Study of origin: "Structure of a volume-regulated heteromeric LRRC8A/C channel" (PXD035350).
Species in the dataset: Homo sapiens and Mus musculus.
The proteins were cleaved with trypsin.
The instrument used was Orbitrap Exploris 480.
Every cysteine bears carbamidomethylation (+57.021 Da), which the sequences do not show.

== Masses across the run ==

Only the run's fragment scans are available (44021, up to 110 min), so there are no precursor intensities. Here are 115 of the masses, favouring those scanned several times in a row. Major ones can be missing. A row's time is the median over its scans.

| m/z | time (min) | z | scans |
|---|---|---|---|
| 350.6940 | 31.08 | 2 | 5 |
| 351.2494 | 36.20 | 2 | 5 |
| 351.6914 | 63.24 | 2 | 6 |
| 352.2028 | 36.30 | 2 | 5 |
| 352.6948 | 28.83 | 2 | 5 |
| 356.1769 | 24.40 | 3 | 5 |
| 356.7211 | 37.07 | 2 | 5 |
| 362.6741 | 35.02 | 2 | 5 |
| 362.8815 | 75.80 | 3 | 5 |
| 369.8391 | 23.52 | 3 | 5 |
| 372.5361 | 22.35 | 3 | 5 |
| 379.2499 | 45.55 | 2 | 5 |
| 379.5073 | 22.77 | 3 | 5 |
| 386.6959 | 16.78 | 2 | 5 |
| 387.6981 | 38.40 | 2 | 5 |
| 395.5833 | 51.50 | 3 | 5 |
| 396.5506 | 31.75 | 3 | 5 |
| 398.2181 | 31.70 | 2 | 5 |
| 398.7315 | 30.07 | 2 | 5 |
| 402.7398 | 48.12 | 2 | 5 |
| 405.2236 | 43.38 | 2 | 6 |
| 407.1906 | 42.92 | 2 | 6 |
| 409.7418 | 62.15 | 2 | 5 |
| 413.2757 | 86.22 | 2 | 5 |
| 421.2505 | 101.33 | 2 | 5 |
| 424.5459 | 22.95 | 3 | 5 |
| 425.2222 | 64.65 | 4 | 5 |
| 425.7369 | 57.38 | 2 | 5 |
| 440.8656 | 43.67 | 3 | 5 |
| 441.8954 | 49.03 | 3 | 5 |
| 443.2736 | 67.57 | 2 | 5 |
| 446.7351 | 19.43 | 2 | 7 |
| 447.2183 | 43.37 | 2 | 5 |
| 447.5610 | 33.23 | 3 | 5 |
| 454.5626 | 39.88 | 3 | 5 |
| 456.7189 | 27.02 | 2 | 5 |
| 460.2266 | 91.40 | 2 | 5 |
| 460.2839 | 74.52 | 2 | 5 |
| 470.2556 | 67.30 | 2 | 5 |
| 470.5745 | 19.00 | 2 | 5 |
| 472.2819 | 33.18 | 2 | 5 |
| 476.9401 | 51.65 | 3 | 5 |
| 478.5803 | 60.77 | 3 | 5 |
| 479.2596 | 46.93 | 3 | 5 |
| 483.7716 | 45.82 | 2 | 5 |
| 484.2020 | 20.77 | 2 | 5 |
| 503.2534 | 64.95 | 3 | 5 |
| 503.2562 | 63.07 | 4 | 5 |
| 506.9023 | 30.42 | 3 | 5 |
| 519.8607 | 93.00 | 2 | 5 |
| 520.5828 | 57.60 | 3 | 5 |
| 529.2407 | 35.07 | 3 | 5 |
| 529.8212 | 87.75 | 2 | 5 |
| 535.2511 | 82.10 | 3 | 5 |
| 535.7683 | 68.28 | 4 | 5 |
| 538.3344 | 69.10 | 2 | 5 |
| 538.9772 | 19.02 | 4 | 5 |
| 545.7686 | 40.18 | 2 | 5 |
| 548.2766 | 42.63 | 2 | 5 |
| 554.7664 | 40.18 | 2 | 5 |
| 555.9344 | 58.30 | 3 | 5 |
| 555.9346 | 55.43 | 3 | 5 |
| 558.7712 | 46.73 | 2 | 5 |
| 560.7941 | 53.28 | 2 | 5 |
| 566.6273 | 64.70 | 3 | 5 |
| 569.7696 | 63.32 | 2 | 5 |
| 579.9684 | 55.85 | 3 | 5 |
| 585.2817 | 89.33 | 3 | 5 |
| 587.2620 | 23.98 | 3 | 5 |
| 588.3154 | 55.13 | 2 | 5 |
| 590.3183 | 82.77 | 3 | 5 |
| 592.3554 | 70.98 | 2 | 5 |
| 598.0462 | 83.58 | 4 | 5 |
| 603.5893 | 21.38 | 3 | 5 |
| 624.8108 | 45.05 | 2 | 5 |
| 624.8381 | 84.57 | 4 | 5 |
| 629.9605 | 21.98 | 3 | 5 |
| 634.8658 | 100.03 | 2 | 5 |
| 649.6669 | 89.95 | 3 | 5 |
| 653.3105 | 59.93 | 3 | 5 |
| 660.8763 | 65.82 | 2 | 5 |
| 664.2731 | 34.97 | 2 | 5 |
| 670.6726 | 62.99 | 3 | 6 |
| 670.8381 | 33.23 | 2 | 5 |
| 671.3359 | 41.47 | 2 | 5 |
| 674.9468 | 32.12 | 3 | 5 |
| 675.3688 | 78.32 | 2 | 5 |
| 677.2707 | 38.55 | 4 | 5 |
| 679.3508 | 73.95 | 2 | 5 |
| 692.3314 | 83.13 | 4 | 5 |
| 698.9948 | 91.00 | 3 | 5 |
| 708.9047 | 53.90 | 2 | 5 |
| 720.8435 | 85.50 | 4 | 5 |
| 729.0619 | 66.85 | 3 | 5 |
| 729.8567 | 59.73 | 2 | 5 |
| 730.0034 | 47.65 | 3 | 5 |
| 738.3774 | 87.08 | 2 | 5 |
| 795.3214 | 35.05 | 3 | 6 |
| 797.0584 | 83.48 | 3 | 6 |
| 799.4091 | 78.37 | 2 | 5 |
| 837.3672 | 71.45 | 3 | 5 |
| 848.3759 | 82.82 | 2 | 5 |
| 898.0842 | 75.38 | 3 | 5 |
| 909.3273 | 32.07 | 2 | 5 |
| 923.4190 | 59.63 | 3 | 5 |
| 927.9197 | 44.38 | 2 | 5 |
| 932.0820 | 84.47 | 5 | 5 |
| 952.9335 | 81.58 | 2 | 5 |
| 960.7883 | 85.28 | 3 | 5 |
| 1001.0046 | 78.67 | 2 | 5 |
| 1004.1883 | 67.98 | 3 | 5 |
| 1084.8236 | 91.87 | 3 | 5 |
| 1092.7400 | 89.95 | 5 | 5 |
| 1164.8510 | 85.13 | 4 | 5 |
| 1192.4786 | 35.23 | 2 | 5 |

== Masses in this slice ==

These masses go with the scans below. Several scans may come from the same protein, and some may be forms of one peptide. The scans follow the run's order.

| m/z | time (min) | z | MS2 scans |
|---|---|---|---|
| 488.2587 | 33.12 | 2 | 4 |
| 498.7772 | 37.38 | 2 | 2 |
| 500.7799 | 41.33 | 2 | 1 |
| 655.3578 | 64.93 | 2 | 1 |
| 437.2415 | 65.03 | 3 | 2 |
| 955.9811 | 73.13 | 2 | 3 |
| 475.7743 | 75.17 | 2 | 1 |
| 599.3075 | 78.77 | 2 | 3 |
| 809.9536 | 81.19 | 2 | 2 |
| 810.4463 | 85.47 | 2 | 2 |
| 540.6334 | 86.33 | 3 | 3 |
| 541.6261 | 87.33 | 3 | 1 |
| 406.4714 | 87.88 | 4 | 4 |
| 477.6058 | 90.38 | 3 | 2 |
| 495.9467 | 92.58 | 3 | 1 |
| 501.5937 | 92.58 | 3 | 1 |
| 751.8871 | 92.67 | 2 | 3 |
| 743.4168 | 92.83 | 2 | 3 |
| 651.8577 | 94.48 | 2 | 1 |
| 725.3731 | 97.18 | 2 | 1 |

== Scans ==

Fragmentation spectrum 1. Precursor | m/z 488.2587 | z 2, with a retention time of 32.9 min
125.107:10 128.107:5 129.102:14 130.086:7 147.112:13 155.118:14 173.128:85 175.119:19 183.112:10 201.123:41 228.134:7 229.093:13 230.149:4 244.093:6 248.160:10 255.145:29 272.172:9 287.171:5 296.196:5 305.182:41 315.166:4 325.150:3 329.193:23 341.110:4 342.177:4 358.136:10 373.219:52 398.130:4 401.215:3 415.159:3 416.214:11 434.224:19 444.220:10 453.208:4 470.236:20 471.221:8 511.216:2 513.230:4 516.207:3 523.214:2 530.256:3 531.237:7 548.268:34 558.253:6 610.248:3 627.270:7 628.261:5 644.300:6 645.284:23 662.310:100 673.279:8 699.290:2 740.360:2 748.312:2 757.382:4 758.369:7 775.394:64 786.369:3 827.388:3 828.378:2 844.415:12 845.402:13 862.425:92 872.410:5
Leading candidate: LSINNEGTK, probability 0.99
Peak annotations: 129.102 y1-H2O+, 130.086 y1-NH3+, 147.112 y1+, 173.128 a2+, 183.112 b2-H2O+, 201.123 b2+, 228.134 internal-IN, 229.093 internal-NN, 230.149 y2-H2O+, 244.093 internal-NE, 248.160 y2+, 287.171 y3-H2O+, 296.196 b3-H2O+, 305.182 y3+, 315.166 internal-SIN, 342.177 internal-INN, 358.136 internal-NNE, 415.159 internal-NNEG, 416.214 y4-H2O+, 434.224 y4+, 471.221 internal-INNE, 530.256 y5-H2O+, 531.237 y5-NH3+, 548.268 y5+, 644.300 y6-H2O+, 645.284 y6-NH3+, 662.310 y6+, 757.382 y7-H2O+, 758.369 y7-NH3+, 775.394 y7+, 844.415 y8-H2O+, 845.402 y8-NH3+, 862.425 y8+

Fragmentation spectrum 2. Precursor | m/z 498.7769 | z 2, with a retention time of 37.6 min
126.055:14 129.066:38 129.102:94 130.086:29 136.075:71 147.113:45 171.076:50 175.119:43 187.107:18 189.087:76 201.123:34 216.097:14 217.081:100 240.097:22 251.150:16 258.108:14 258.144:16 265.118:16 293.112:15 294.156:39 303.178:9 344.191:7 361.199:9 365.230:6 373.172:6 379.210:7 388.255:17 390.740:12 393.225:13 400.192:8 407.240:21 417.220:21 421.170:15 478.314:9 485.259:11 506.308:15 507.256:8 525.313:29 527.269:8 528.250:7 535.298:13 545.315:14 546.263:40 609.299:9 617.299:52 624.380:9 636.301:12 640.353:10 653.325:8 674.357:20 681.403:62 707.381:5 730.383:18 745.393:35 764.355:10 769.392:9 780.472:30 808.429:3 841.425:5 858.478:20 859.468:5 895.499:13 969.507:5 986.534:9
Leading candidate: TDVGVHLQK, probability 0.99
Peak annotations: 129.102 y1-H2O+, 130.086 y1-NH3+, 147.113 y1+, 189.087 a2+, 217.081 b2+, 258.144 y2-NH3+, 294.156 internal-GVH, 373.172 b4+, 379.210 internal-HLQ, 388.255 y3+, 390.740 y7++, 393.225 internal-VGVH, 407.240 internal-GVHL, 525.313 y4+, 609.299 b6+, 624.380 y5+, 681.403 y6+, 780.472 y7+, 895.499 y8+

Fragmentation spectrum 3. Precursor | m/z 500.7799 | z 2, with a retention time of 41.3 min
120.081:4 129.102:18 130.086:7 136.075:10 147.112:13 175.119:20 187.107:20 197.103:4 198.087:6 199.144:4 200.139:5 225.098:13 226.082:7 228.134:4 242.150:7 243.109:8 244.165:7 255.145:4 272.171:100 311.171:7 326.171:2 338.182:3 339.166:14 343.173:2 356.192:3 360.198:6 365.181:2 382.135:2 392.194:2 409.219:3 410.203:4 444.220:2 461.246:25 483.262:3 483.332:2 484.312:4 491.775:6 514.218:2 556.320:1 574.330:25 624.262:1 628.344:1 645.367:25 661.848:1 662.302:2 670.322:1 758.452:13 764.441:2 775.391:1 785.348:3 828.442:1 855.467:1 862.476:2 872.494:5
Leading candidate: QNLAITANR, probability 0.99
Peak annotations: 175.119 y1+, 200.139 internal-NL-CO, 225.098 b2-H2O+, 226.082 b2-NH3+, 228.134 internal-NL, 243.109 b2+, 338.182 b3-H2O+, 339.166 b3-NH3+, 343.173 y3-NH3+, 356.192 b3+, 360.198 y3+, 409.219 b4-H2O+, 410.203 b4-NH3+, 444.220 y4-NH3+, 461.246 y4+, 491.775 p-H2O++, 556.320 y5-H2O+, 574.330 y5+, 628.344 y6-NH3+, 645.367 y6+, 758.452 y7+, 855.467 y8-NH3+, 872.494 y8+

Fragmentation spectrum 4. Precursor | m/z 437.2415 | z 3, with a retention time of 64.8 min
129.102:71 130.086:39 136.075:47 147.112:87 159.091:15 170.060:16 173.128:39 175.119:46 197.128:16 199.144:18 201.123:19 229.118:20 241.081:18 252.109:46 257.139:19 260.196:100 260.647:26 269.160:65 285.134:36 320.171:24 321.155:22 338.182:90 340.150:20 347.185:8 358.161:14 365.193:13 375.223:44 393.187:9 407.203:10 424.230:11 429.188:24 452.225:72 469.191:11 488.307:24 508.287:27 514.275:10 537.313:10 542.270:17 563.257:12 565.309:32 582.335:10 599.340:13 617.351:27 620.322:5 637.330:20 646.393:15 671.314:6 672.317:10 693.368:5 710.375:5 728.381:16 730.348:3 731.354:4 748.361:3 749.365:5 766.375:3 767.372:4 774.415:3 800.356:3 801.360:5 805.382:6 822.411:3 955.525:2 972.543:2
Leading candidate: SLHNLQEIDLK, probability 0.99
Peak annotations: 129.102 y1-H2O+, 130.086 y1-NH3+, 147.112 y1+, 173.128 a2+, 201.123 b2+, 229.118 internal-ID, 252.109 internal-HN, 260.196 y2+, 320.171 b3-H2O+, 338.182 b3+, 340.150 internal-EID-H2O, 347.185 b6++, 358.161 internal-EID, 365.193 internal-LHN, 375.223 y3+, 424.230 a4+, 452.225 b4+, 488.307 y4+, 537.313 a5+, 565.309 b5+, 599.340 y5-H2O+, 617.351 y5+, 693.368 b6+, 728.381 y6-NH3+, 805.382 b7-NH3+, 822.411 b7+, 972.543 y8+

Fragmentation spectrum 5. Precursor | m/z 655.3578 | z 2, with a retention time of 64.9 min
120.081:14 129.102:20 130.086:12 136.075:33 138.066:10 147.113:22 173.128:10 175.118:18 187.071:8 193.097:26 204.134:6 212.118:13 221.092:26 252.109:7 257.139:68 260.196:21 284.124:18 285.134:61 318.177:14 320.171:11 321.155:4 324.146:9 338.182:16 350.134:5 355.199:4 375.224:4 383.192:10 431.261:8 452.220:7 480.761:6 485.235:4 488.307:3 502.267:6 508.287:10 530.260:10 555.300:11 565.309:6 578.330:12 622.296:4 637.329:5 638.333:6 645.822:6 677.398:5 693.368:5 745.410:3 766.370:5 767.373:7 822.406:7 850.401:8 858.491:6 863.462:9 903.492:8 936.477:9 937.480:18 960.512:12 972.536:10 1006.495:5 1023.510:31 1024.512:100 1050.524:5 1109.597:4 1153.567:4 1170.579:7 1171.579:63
Same neutral mass as scan 4, at another charge and at about the same time. The peaks in common include that scan's b5+, b6+, b7+, y1+, y2+, y3+, y4+ and y8+.
Leading candidate: SLHNLQEIDLK, probability 0.99
Peak annotations: 129.102 y1-H2O+, 130.086 y1-NH3+, 147.113 y1+, 173.128 a2+, 260.196 y2+, 320.171 b3-H2O+, 338.182 b3+, 375.224 y3+, 452.220 b4+, 488.307 y4+, 555.300 y9++, 565.309 b5+, 693.368 b6+, 745.410 y6+, 822.406 b7+, 858.491 y7+, 972.536 y8+, 1050.524 b9+, 1109.597 y9+

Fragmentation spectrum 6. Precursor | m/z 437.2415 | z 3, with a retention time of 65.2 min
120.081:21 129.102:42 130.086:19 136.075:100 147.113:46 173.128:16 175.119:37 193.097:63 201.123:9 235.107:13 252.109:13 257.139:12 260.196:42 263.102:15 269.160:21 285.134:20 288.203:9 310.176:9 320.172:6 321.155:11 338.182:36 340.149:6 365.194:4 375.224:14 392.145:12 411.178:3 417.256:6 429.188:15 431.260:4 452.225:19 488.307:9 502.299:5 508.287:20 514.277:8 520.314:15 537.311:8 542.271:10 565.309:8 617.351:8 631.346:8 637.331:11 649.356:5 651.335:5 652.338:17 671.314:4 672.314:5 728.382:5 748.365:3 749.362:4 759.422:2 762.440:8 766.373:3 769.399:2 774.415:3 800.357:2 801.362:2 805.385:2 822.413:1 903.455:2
The same precursor as scan 4 and at about the same time. Shared peaks include scan 4's b4+, b5+, b7+, y1+, y2+, y3+, y4+ and y5+.
Leading candidate: SLHNLQEIDLK, probability 0.99
Peak annotations: 129.102 y1-H2O+, 130.086 y1-NH3+, 147.113 y1+, 173.128 a2+, 201.123 b2+, 260.196 y2+, 320.172 b3-H2O+, 338.182 b3+, 365.194 internal-LHN, 375.224 y3+, 452.225 b4+, 488.307 y4+, 537.311 a5+, 565.309 b5+, 617.351 y5+, 728.382 y6-NH3+, 805.385 b7-NH3+, 822.413 b7+

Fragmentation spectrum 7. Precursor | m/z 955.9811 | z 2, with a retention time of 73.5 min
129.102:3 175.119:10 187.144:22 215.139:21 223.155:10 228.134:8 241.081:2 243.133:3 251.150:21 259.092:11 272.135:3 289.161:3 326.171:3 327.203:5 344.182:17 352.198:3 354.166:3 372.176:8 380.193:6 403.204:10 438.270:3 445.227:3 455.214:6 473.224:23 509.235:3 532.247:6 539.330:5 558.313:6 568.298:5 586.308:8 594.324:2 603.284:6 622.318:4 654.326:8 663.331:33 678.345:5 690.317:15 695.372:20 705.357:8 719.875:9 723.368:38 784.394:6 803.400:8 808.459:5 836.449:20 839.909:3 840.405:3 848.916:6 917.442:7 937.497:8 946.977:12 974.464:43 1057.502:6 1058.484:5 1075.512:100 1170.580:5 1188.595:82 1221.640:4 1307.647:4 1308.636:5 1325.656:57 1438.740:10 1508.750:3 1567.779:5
Leading candidate: TLEELHLTGNLSAENNR, probability 0.99
Peak annotations: 175.119 y1+, 187.144 a2+, 215.139 b2+, 223.155 internal-LH-CO, 228.134 internal-NL, 241.081 internal-EE-H2O, 243.133 internal-LE, 251.150 internal-LH, 259.092 internal-EE, 272.135 y2-NH3+, 289.161 y2+, 326.171 b3-H2O+, 344.182 b3+, 352.198 internal-HLT, 354.166 internal-LEE-H2O, 372.176 internal-LEE, 380.193 internal-ELH, 403.204 y3+, 445.227 a4+, 455.214 b4-H2O+, 473.224 b4+, 509.235 internal-EELH, 532.247 y4+, 558.313 a5+, 568.298 b5-H2O+, 586.308 b5+, 603.284 y5+, 654.326 y12-H2O++, 663.331 y12++, 690.317 y6+, 695.372 a6+, 705.357 b6-H2O+, 719.875 y13++, 723.368 b6+, 784.394 y14++, 803.400 y7+, 808.459 a7+, 836.449 b7+, 839.909 y15-H2O++, 840.405 y15-NH3++, 848.916 y15++, 917.442 y8+, 937.497 b8+, 946.977 p-H2O++, 974.464 y9+, 1057.502 y10-H2O+, 1058.484 y10-NH3+, 1075.512 y10+, 1170.580 y11-H2O+, 1188.595 y11+, 1221.640 b11+, 1307.647 y12-H2O+, 1308.636 y12-NH3+, 1325.656 y12+, 1438.740 y13+, 1508.750 b14+, 1567.779 y14+

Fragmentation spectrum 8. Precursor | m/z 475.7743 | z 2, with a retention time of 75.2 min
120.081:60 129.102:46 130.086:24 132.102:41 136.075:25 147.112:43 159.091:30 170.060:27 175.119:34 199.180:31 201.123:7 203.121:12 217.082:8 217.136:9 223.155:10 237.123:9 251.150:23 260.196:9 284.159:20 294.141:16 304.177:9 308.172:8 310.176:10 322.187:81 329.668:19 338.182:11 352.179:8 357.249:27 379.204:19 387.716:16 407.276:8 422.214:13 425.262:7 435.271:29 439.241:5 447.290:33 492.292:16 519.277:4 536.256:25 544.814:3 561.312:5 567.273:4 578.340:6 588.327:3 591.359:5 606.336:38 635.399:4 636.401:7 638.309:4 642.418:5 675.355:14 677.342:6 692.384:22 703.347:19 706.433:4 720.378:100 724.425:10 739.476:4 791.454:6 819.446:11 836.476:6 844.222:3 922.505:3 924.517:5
Leading candidate: ALHLGNNVL, probability 0.99
Peak annotations: 132.102 y1+, 304.177 b3-H2O+, 308.172 internal-HLG, 322.187 b3+, 352.179 b7-NH3++, 407.276 a4+, 422.214 internal-HLGN, 435.271 b4+, 492.292 b5+, 578.340 a6+, 588.327 b6-H2O+, 606.336 b6+, 692.384 a7+, 703.347 b7-NH3+, 720.378 b7+, 791.454 a8+, 819.446 b8+

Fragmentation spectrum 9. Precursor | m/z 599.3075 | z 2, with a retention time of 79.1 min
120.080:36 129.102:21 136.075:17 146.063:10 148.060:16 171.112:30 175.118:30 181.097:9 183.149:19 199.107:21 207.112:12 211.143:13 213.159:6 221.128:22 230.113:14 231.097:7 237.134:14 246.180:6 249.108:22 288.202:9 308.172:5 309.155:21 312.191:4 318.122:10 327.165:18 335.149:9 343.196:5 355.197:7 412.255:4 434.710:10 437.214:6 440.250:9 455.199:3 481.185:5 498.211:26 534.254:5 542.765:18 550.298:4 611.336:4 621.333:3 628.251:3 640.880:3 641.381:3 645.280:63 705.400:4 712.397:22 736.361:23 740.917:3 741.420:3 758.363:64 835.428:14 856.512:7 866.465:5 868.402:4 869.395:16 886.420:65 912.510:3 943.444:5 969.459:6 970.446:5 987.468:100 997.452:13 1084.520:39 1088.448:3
Leading candidate: IPTQLFYCR, probability 0.99
Peak annotations: 120.080 immonium F, 136.075 immonium Y, 171.112 internal-PT-CO, 175.118 y1+, 181.097 internal-PT-H2O, 183.149 a2+, 199.107 internal-PT, 211.143 b2+, 230.113 internal-TQ, 309.155 internal-PTQ-H2O, 312.191 b3+, 318.122 y2-NH3+, 327.165 internal-PTQ, 335.149 y2+, 343.196 internal-TQL, 412.255 a4+, 440.250 b4+, 481.185 y3-NH3+, 498.211 y3+, 534.254 y8-NH3++, 542.765 y8++, 628.251 y4-NH3+, 645.280 y4+, 758.363 y5+, 869.395 y6-NH3+, 886.420 y6+, 969.459 y7-H2O+, 970.446 y7-NH3+, 987.468 y7+, 1084.520 y8+

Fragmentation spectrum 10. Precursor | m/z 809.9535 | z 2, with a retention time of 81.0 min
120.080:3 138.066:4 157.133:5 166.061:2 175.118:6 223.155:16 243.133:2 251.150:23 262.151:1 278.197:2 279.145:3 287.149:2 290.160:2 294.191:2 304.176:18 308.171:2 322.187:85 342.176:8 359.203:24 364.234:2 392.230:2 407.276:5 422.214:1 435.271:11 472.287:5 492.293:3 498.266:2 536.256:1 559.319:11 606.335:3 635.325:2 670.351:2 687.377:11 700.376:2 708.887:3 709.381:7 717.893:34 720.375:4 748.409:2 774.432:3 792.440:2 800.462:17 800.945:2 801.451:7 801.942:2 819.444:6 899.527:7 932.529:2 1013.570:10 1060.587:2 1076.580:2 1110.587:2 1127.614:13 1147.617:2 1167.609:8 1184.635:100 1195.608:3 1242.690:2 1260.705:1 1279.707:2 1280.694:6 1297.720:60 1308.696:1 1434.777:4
Against scan 8, the neutral mass is about 668.36 Da heavier. The peaks in common include that scan's b3+, b4+, b5+, b6+, b7+ and b8+. Moved by the same mass: that scan's y1+ to 800.462 (y7+ here).
Leading candidate: ALHLGNNVLQSLPSR, probability 0.99
Peak annotations: 157.133 a2+, 175.118 y1+, 223.155 internal-LH-CO, 251.150 internal-LH, 262.151 y2+, 294.191 a3+, 304.176 b3-H2O+, 308.171 internal-HLG, 322.187 b3+, 342.176 y3-NH3+, 359.203 y3+, 364.234 internal-LHL, 407.276 a4+, 422.214 internal-HLGN, 435.271 b4+, 472.287 y4+, 492.293 b5+, 559.319 y5+, 606.335 b6+, 670.351 y6-NH3+, 687.377 y6+, 708.887 y13-H2O++, 709.381 y13-NH3++, 717.893 y13++, 720.375 b7+, 774.432 y14++, 800.462 y7+, 800.945 p-H2O++, 819.444 b8+, 899.527 y8+, 932.529 b9+, 1013.570 y9+, 1060.587 b10+, 1110.587 y10-NH3+, 1127.614 y10+, 1147.617 b11+, 1167.609 y11-NH3+, 1184.635 y11+, 1242.690 b12-H2O+, 1260.705 b12+, 1279.707 y12-H2O+, 1280.694 y12-NH3+, 1297.720 y12+, 1434.777 y13+

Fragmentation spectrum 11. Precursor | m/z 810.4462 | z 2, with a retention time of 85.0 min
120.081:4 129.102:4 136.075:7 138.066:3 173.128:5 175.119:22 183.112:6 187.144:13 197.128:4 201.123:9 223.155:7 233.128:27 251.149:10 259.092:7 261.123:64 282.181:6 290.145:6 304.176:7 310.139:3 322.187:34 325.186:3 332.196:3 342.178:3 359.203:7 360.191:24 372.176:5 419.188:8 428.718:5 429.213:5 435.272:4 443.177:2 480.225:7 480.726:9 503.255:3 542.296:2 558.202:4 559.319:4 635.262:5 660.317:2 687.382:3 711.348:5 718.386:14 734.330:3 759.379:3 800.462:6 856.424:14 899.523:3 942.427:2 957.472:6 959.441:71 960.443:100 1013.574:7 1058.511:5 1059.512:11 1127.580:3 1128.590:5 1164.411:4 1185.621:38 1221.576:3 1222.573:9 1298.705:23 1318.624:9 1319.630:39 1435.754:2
Compared with scan 10, the neutral mass is about 0.99 Da heavier. The peaks in common include that scan's b4+, y1+, y3+, y5+, y6+, y7+, y8+ and y9+. Shifted by that mass, divided by the ion's charge: scan 10's y10+ to 1128.590, y11+ to 1185.621, y12+ to 1298.705, y13+ to 1435.754, y13++ to 718.386.
Leading candidate: ALHLGN(deam)NVLQSLPSR, probability 0.95
Peak annotations: 175.119 y1+, 304.176 b3-H2O+, 322.187 b3+, 342.178 y3-NH3+, 359.203 y3+, 435.272 b4+, 542.296 y5-NH3+, 559.319 y5+, 687.382 y6+, 718.386 y13++, 800.462 y7+, 899.523 y8+, 1013.574 y9+, 1128.590 y10+, 1185.621 y11+, 1298.705 y12+, 1435.754 y13+

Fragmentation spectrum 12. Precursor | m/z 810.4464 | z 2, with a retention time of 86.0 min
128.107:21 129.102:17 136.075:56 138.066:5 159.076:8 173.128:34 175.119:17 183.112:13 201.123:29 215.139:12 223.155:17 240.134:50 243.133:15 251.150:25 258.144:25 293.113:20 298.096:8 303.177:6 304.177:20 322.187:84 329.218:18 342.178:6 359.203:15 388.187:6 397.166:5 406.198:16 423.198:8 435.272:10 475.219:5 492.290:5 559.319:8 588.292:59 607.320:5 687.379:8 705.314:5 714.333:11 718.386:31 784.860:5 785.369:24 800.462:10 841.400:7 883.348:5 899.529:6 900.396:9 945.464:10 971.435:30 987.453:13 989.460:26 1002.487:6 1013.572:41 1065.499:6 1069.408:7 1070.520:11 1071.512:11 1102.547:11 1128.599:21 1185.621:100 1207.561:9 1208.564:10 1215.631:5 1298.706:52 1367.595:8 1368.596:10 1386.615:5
Same precursor as scan 11. Shared peaks include scan 11's y6+, y7+, y8+, y9+, y10+, y11+, y12+ and y13++.
Leading candidate: ALHLGN(deam)NVLQSLPSR, probability 0.99
Peak annotations: 175.119 y1+, 304.177 b3-H2O+, 322.187 b3+, 342.178 y3-NH3+, 359.203 y3+, 423.198 internal-HLGN(deam), 435.272 b4+, 492.290 b5+, 559.319 y5+, 607.320 b6+, 687.379 y6+, 718.386 y13++, 800.462 y7+, 899.529 y8+, 1013.572 y9+, 1128.599 y10+, 1185.621 y11+, 1298.706 y12+

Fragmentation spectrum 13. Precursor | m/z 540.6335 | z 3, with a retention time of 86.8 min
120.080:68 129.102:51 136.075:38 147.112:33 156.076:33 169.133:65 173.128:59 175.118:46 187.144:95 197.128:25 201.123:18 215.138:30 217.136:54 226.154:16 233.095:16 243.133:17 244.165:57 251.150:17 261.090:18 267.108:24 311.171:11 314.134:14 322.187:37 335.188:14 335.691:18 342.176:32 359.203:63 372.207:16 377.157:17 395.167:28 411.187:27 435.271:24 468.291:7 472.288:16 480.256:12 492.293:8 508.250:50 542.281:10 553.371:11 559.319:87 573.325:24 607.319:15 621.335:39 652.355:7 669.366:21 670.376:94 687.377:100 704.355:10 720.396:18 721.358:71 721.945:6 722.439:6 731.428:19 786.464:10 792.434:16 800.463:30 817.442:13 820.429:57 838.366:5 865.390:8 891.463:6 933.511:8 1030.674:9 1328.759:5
Same neutral mass as scan 12, at another charge. Recurring here: scan 12's b4+, b5+, b6+, y1+, y3+, y5+, y6+ and y7+.
Leading candidate: ALHLGN(deam)NVLQSLPSR, probability 0.90; ALHLGNN(deam)VLQSLPSR, probability 0.05
Peak annotations, taking the likeliest candidate: 175.118 y1+, 322.187 b3+, 335.188 y6-H2O++, 342.176 y3-NH3+, 359.203 y3+, 435.271 b4+, 472.288 y4+, 492.293 b5+, 559.319 y5+, 607.319 b6+, 669.366 y6-H2O+, 687.377 y6+, 721.358 b7+, 792.434 a8+, 800.463 y7+, 820.429 b8+, 933.511 b9+

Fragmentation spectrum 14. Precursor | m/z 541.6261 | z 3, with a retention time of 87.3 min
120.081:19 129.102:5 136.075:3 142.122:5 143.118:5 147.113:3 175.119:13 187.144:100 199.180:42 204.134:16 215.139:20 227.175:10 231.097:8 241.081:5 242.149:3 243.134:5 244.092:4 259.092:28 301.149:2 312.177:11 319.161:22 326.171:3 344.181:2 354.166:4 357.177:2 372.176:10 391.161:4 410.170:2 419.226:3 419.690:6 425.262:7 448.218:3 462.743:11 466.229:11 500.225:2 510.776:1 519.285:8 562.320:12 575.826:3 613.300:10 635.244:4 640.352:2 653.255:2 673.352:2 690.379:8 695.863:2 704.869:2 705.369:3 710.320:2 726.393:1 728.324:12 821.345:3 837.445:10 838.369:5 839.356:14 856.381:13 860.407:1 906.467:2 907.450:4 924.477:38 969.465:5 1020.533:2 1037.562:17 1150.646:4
Leading candidate: TIEEIISFQHLHR, probability 0.99
Peak annotations: 120.081 immonium F, 175.119 y1+, 187.144 a2+, 199.180 internal-II-CO, 215.139 b2+, 227.175 internal-II, 231.097 internal-EE-CO, 241.081 internal-EE-H2O, 243.134 internal-IE, 259.092 internal-EE, 312.177 y2+, 326.171 b3-H2O+, 344.181 b3+, 354.166 internal-IEE-H2O, 372.176 internal-IEE, 419.226 y6++, 425.262 y3+, 462.743 y7++, 500.225 internal-SFQH, 510.776 y8-NH3++, 519.285 y8++, 562.320 y4+, 575.826 y9++, 640.352 y10++, 673.352 y5-NH3+, 690.379 y5+, 695.863 y11-H2O++, 704.869 y11++, 705.369 y11++ iso1, 837.445 y6+, 906.467 y7-H2O+, 907.450 y7-NH3+, 924.477 y7+, 1020.533 y8-NH3+, 1037.562 y8+, 1150.646 y9+

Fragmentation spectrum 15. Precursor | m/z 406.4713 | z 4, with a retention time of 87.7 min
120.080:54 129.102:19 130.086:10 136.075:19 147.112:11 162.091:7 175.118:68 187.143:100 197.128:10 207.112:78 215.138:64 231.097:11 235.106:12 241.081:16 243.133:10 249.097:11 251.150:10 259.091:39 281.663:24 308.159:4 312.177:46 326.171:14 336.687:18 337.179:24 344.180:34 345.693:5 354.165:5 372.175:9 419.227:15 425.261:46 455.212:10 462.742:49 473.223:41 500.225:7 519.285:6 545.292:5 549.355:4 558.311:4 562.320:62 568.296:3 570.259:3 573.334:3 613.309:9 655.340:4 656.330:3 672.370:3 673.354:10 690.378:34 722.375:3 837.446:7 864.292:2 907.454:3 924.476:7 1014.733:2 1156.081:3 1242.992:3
The same neutral mass as scan 14, in a different charge state and at about the same time. Recurring here: scan 14's y3+, y4+, y5+, y6+, y6++, y7+, y7++ and y8++.
Leading candidate: TIEEIISFQHLHR, probability 0.99
Peak annotations: 120.080 immonium F, 175.118 y1+, 187.143 a2+, 197.128 b2-H2O+, 207.112 internal-SF-CO, 215.138 b2+, 231.097 internal-EE-CO, 235.106 internal-SF, 241.081 internal-EE-H2O, 243.133 internal-IE, 251.150 internal-HL, 259.091 internal-EE, 281.663 y4++, 312.177 y2+, 326.171 b3-H2O+, 337.179 y5-NH3++, 344.180 b3+, 345.693 y5++, 354.165 internal-IEE-H2O, 372.175 internal-IEE, 419.227 y6++, 425.261 y3+, 455.212 b4-H2O+, 462.742 y7++, 473.223 b4+, 500.225 internal-SFQH, 519.285 y8++, 545.292 y4-NH3+, 562.320 y4+, 568.296 b5-H2O+, 673.354 y5-NH3+, 690.378 y5+, 837.446 y6+, 907.454 y7-NH3+, 924.476 y7+

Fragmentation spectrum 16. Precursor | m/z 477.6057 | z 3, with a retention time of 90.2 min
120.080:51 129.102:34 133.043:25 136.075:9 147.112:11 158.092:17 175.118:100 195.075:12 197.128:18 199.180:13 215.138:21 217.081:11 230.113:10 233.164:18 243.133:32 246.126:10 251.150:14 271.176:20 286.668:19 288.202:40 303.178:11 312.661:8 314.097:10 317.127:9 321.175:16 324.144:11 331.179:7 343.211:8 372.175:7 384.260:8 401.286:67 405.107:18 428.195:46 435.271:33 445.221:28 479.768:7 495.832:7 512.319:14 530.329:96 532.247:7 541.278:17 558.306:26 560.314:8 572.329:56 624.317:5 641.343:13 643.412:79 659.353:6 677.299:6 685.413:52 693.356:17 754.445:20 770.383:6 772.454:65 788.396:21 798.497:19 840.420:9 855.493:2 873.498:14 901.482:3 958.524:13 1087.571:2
Leading candidate: KMANLTELELIR, probability 0.99
Peak annotations: 158.092 y1-NH3+, 175.118 y1+, 197.128 internal-LT-H2O, 215.138 internal-LT, 243.133 internal-EL, 271.176 y2-NH3+, 288.202 y2+, 317.127 internal-MAN, 321.175 b6-H2O++, 331.179 b3+, 372.175 internal-ELE, 384.260 y3-NH3+, 401.286 y3+, 428.195 b4-NH3+, 445.221 b4+, 512.319 y4-H2O+, 530.329 y4+, 541.278 b5-NH3+, 558.306 b5+, 641.343 b6-H2O+, 643.412 y5+, 659.353 b6+, 754.445 y6-H2O+, 770.383 b7-H2O+, 772.454 y6+, 788.396 b7+, 855.493 y7-H2O+, 873.498 y7+, 901.482 b8+
Probably co-isolated: TQDECILHFLR, 3+, precursor 477.91. Ions: 230.113 b2+, 435.271 y3+, 572.329 y4+, 685.413 y5+, 798.497 y6+, 958.524 y7+, 1087.571 y8+

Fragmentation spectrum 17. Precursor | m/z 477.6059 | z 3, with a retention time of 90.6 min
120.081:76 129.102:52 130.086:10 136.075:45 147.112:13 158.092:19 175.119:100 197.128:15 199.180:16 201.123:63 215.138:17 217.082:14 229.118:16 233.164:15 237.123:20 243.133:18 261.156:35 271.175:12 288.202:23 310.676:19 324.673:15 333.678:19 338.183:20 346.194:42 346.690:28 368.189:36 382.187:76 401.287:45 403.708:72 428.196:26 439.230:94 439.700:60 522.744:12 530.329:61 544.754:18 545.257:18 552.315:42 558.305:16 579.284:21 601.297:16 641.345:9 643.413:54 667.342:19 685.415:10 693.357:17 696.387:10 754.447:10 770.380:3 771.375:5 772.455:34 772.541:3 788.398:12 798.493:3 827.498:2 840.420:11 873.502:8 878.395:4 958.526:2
The same precursor as scan 16 and at about the same time. Recurring here: scan 16's b7+, y1+, y2+, y3+, y4+, y5+, y6+ and y7+.
Leading candidate: KMANLTELELIR, probability 0.99
Peak annotations: 158.092 y1-NH3+, 175.119 y1+, 271.175 y2-NH3+, 288.202 y2+, 401.287 y3+, 428.196 b4-NH3+, 530.329 y4+, 558.305 b5+, 641.345 b6-H2O+, 643.413 y5+, 754.447 y6-H2O+, 770.380 b7-H2O+, 771.375 b7-NH3+, 772.455 y6+, 788.398 b7+, 873.502 y7+

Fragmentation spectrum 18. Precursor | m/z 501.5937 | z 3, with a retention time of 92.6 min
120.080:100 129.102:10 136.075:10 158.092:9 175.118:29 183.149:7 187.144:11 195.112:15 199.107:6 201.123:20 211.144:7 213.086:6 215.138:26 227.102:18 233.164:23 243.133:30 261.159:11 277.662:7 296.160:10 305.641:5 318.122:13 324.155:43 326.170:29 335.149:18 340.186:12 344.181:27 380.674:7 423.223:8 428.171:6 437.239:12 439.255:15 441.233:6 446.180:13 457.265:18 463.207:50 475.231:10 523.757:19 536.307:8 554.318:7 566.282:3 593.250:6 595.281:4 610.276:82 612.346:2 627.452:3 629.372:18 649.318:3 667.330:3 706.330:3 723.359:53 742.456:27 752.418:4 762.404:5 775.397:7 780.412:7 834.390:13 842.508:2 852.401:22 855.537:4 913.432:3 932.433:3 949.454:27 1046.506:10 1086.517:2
Leading candidate: IETLPPELFQCR, probability 0.99
Peak annotations: 120.080 immonium F, 158.092 y1-NH3+, 175.118 y1+, 183.149 internal-LP-CO, 195.112 internal-PP, 199.107 internal-PE-CO, 211.144 internal-LP, 215.138 a2+, 227.102 internal-PE, 233.164 internal-LF-CO, 243.133 b2+, 261.159 internal-LF, 305.641 y4++, 318.122 y2-NH3+, 324.155 internal-PPE, 326.170 b3-H2O+, 335.149 y2+, 340.186 internal-PEL, 344.181 b3+, 437.239 internal-LPPE, 439.255 b4-H2O+, 441.233 internal-ETLP, 446.180 y3-NH3+, 457.265 b4+, 463.207 y3+, 475.231 y7++, 523.757 y8++, 536.307 b5-H2O+, 554.318 b5+, 593.250 y4-NH3+, 610.276 y4+, 706.330 y5-NH3+, 723.359 y5+, 752.418 a7+, 762.404 b7-H2O+, 780.412 b7+, 834.390 y6-H2O+, 852.401 y6+, 932.433 y7-NH3+, 949.454 y7+, 1046.506 y8+

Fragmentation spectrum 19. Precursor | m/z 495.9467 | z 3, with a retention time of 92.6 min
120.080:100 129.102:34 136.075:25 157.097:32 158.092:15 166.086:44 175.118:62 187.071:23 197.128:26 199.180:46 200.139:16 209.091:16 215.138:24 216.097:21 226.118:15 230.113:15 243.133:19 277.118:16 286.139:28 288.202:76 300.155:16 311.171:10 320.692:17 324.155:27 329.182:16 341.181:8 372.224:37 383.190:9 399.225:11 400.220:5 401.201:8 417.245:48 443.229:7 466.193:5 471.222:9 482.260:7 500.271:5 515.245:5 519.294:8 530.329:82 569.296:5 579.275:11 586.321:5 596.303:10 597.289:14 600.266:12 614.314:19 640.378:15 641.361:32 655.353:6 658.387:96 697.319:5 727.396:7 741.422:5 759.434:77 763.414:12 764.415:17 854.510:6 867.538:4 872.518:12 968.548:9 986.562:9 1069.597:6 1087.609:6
Leading candidate: VGELTNLTQIELR, probability 0.99
Peak annotations: 129.102 a2+, 157.097 b2+, 158.092 y1-NH3+, 175.118 y1+, 187.071 internal-GE, 197.128 internal-LT-H2O, 215.138 internal-LT, 216.097 internal-TN, 230.113 internal-TQ, 243.133 internal-EL, 286.139 b3+, 288.202 y2+, 300.155 internal-GEL, 311.171 internal-LTN-H2O, 320.692 y5-H2O++, 329.182 internal-LTN, 399.225 b4+, 400.220 y3-NH3+, 401.201 internal-GELT, 417.245 y3+, 482.260 b5-H2O+, 500.271 b5+, 530.329 y4+, 586.321 a6+, 596.303 b6-H2O+, 597.289 b6-NH3+, 614.314 b6+, 640.378 y5-H2O+, 641.361 y5-NH3+, 658.387 y5+, 727.396 b7+, 741.422 y6-H2O+, 759.434 y6+, 854.510 y7-H2O+, 872.518 y7+, 968.548 y8-H2O+, 986.562 y8+, 1069.597 b10+, 1087.609 y9+

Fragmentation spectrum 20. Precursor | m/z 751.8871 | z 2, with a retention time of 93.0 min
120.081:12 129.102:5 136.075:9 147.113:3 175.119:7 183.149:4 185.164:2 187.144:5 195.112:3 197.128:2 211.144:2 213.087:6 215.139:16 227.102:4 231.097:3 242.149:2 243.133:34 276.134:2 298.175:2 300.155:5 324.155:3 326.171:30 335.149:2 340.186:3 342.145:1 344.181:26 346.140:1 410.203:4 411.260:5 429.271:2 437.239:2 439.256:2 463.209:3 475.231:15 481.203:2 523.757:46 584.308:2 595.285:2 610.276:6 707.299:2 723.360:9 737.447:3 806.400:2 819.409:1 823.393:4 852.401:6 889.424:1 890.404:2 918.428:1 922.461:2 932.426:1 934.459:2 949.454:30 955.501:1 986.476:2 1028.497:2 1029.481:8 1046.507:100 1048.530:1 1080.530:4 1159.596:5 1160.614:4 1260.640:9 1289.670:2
Same neutral mass as scan 18, in a different charge state and at about the same time. Recurring here: that scan's y3+, y4+, y5+, y6+, y7+, y7++, y8+ and y8++.
Leading candidate: IETLPPELFQCR, probability 0.99
Peak annotations: 120.081 immonium F, 175.119 y1+, 183.149 internal-LP-CO, 195.112 internal-PP, 211.144 internal-LP, 213.087 internal-ET-H2O, 215.139 a2+, 227.102 internal-PE, 231.097 internal-ET, 243.133 b2+, 324.155 internal-PPE, 326.171 b3-H2O+, 335.149 y2+, 340.186 internal-PEL, 344.181 b3+, 437.239 internal-LPPE, 439.256 b4-H2O+, 463.209 y3+, 475.231 y7++, 523.757 y8++, 584.308 internal-PPELF, 610.276 y4+, 723.360 y5+, 852.401 y6+, 932.426 y7-NH3+, 949.454 y7+, 1028.497 y8-H2O+, 1029.481 y8-NH3+, 1046.507 y8+, 1159.596 y9+, 1260.640 y10+
Probably co-isolated: AGFFGTVVEYGAER, 2+, precursor 751.87. Ions: 276.134 b3+, 595.285 y5+, 823.393 y7+, 922.461 y8+, 1080.530 y10+

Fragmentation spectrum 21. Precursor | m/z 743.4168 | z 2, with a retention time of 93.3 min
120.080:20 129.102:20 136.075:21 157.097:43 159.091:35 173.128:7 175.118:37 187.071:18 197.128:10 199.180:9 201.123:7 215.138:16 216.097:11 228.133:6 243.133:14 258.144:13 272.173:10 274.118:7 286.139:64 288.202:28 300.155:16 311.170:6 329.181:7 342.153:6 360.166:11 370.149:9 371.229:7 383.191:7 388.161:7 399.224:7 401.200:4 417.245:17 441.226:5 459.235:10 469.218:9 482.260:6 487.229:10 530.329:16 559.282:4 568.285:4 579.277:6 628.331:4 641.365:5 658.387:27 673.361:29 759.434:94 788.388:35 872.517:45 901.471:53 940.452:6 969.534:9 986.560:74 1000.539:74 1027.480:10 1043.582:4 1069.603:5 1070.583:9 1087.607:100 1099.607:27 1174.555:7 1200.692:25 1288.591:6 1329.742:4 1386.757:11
The same neutral mass as scan 19, at another charge. Recurring here: scan 19's y2+, y3+, y4+, y5+, y6+, y7+, y8+ and y9+.
Leading candidate: VGELTNLTQIELR, probability 0.99
Peak annotations: 129.102 a2+, 157.097 b2+, 175.118 y1+, 187.071 internal-GE, 197.128 internal-LT-H2O, 215.138 internal-LT, 216.097 internal-TN, 228.133 internal-NL, 243.133 internal-EL, 258.144 a3+, 286.139 b3+, 288.202 y2+, 300.155 internal-GEL, 311.170 internal-LTN-H2O, 329.181 internal-LTN, 371.229 a4+, 399.224 b4+, 401.200 internal-GELT, 417.245 y3+, 482.260 b5-H2O+, 530.329 y4+, 641.365 y5-NH3+, 658.387 y5+, 759.434 y6+, 872.517 y7+, 969.534 y8-NH3+, 986.560 y8+, 1070.583 y9-NH3+, 1087.607 y9+, 1200.692 y10+, 1329.742 y11+, 1386.757 y12+

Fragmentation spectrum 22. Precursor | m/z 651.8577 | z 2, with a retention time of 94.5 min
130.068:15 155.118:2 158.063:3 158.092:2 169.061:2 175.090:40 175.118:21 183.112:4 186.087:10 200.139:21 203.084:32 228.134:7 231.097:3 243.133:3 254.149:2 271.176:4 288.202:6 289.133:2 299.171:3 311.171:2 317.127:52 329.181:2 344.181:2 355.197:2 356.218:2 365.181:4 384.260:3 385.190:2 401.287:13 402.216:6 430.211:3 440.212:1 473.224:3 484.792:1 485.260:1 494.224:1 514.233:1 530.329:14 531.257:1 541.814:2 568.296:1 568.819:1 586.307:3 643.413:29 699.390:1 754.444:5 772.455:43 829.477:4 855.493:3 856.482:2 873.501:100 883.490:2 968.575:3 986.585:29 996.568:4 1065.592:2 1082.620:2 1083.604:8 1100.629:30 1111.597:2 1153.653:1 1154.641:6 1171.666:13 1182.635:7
Relative to scan 16, this peptide measures about 128.09 Da lighter. Shared peaks include scan 16's y1+, y2+, y3+, y4+, y5+, y6+ and y7+. Shifted by that mass: that scan's b3+ to 203.084 (b2+ here), b4+ to 317.127 (b3+ here), b5+ to 430.211 (b4+ here), b6+ to 531.257 (b5+ here).
Leading candidate: MANLTELELIR, probability 0.99
Peak annotations: 158.092 y1-NH3+, 175.090 a2+, 175.118 y1+, 186.087 internal-AN, 200.139 internal-NL-CO, 203.084 b2+, 228.134 internal-NL, 231.097 internal-TE, 243.133 internal-EL, 271.176 y2-NH3+, 288.202 y2+, 289.133 a3+, 299.171 internal-ANL, 311.171 internal-NLT-H2O, 317.127 b3+, 329.181 internal-NLT, 344.181 internal-LTE, 356.218 internal-LEL, 384.260 y3-NH3+, 401.287 y3+, 402.216 a4+, 430.211 b4+, 473.224 internal-TELE, 484.792 y8-H2O++, 485.260 internal-ELEL, 514.233 b5-NH3+, 530.329 y4+, 531.257 b5+, 541.814 y9-H2O++, 643.413 y5+, 754.444 y6-H2O+, 772.455 y6+, 855.493 y7-H2O+, 856.482 y7-NH3+, 873.501 y7+, 968.575 y8-H2O+, 986.585 y8+, 1082.620 y9-H2O+, 1083.604 y9-NH3+, 1100.629 y9+, 1153.653 y10-H2O+, 1154.641 y10-NH3+, 1171.666 y10+

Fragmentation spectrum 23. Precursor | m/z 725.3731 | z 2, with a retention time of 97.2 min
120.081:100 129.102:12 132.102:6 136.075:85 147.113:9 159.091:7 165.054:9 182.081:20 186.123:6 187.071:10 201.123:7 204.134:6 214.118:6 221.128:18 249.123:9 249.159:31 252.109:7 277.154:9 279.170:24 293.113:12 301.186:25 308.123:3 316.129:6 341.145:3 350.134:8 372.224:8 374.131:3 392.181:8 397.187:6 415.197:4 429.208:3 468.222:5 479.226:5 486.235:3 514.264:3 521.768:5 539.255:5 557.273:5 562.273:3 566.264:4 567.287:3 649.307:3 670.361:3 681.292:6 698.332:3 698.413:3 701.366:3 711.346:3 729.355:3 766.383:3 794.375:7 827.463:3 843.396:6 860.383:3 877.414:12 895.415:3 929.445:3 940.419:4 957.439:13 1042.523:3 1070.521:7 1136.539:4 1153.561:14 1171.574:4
Leading candidate: YLDLSHNNLTFL, probability 0.99
Peak annotations: 120.081 immonium F, 132.102 y1+, 136.075 immonium Y, 201.123 internal-LS, 221.128 internal-TF-CO, 249.123 internal-TF, 249.159 a2+, 252.109 internal-HN, 277.154 b2+, 279.170 y2+, 392.181 b3+, 479.226 b8++, 711.346 b6-H2O+, 729.355 b6+, 843.396 b7+, 929.445 a8+, 940.419 b8-NH3+, 957.439 b8+, 1042.523 a9+, 1070.521 b9+, 1153.561 b10-H2O+, 1171.574 b10+

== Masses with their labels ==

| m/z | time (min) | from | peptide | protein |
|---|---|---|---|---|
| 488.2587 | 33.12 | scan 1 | LSINNEGTK | LRRC8A |
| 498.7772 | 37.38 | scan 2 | TDVGVHLQK | LRRC8A |
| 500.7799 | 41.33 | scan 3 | QNLAITANR | LRRC8A |
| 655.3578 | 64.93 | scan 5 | SLHNLQEIDLK | LRRC8A |
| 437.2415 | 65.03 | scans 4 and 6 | SLHNLQEIDLK | LRRC8A |
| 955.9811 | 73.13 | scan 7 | TLEELHLTGNLSAENNR | LRRC8A |
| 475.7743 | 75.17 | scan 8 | ALHLGNNVL | LRRC8A |
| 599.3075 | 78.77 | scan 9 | IPTQLFYCR | LRRC8A |
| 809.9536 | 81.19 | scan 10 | ALHLGNNVLQSLPSR | LRRC8A |
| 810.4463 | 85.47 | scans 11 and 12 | ALHLGN(deam)NVLQSLPSR | LRRC8A |
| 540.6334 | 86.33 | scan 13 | ALHLGN(deam)NVLQSLPSR (site uncertain) | LRRC8A |
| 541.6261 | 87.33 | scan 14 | TIEEIISFQHLHR | LRRC8A |
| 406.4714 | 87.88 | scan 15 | TIEEIISFQHLHR | LRRC8A |
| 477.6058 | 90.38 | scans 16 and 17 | KMANLTELELIR | LRRC8A |
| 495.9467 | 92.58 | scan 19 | VGELTNLTQIELR | LRRC8A |
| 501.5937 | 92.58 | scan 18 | IETLPPELFQCR | LRRC8A |
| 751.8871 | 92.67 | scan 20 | IETLPPELFQCR | LRRC8A |
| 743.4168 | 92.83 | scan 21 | VGELTNLTQIELR | LRRC8A |
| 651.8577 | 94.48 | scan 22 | MANLTELELIR | LRRC8A |
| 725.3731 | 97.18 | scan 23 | YLDLSHNNLTFL | LRRC8A |

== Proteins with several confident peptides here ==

- Scans 1, 2, 3, 4, 5, 6, 7, 8, 9, 10, 11, 12, 13, 14, 15, 16, 17, 18, 19, 20, 21, 22 and 23: 14 peptides of Volume-regulated anion channel subunit LRRC8A (LRRC8A, Q8IWT6). These scans cover residues 517-533, 563-580, 589-600, 612-622, 628-640, 677-685, 689-700, 711-731 and 735-762 of its 810 residues.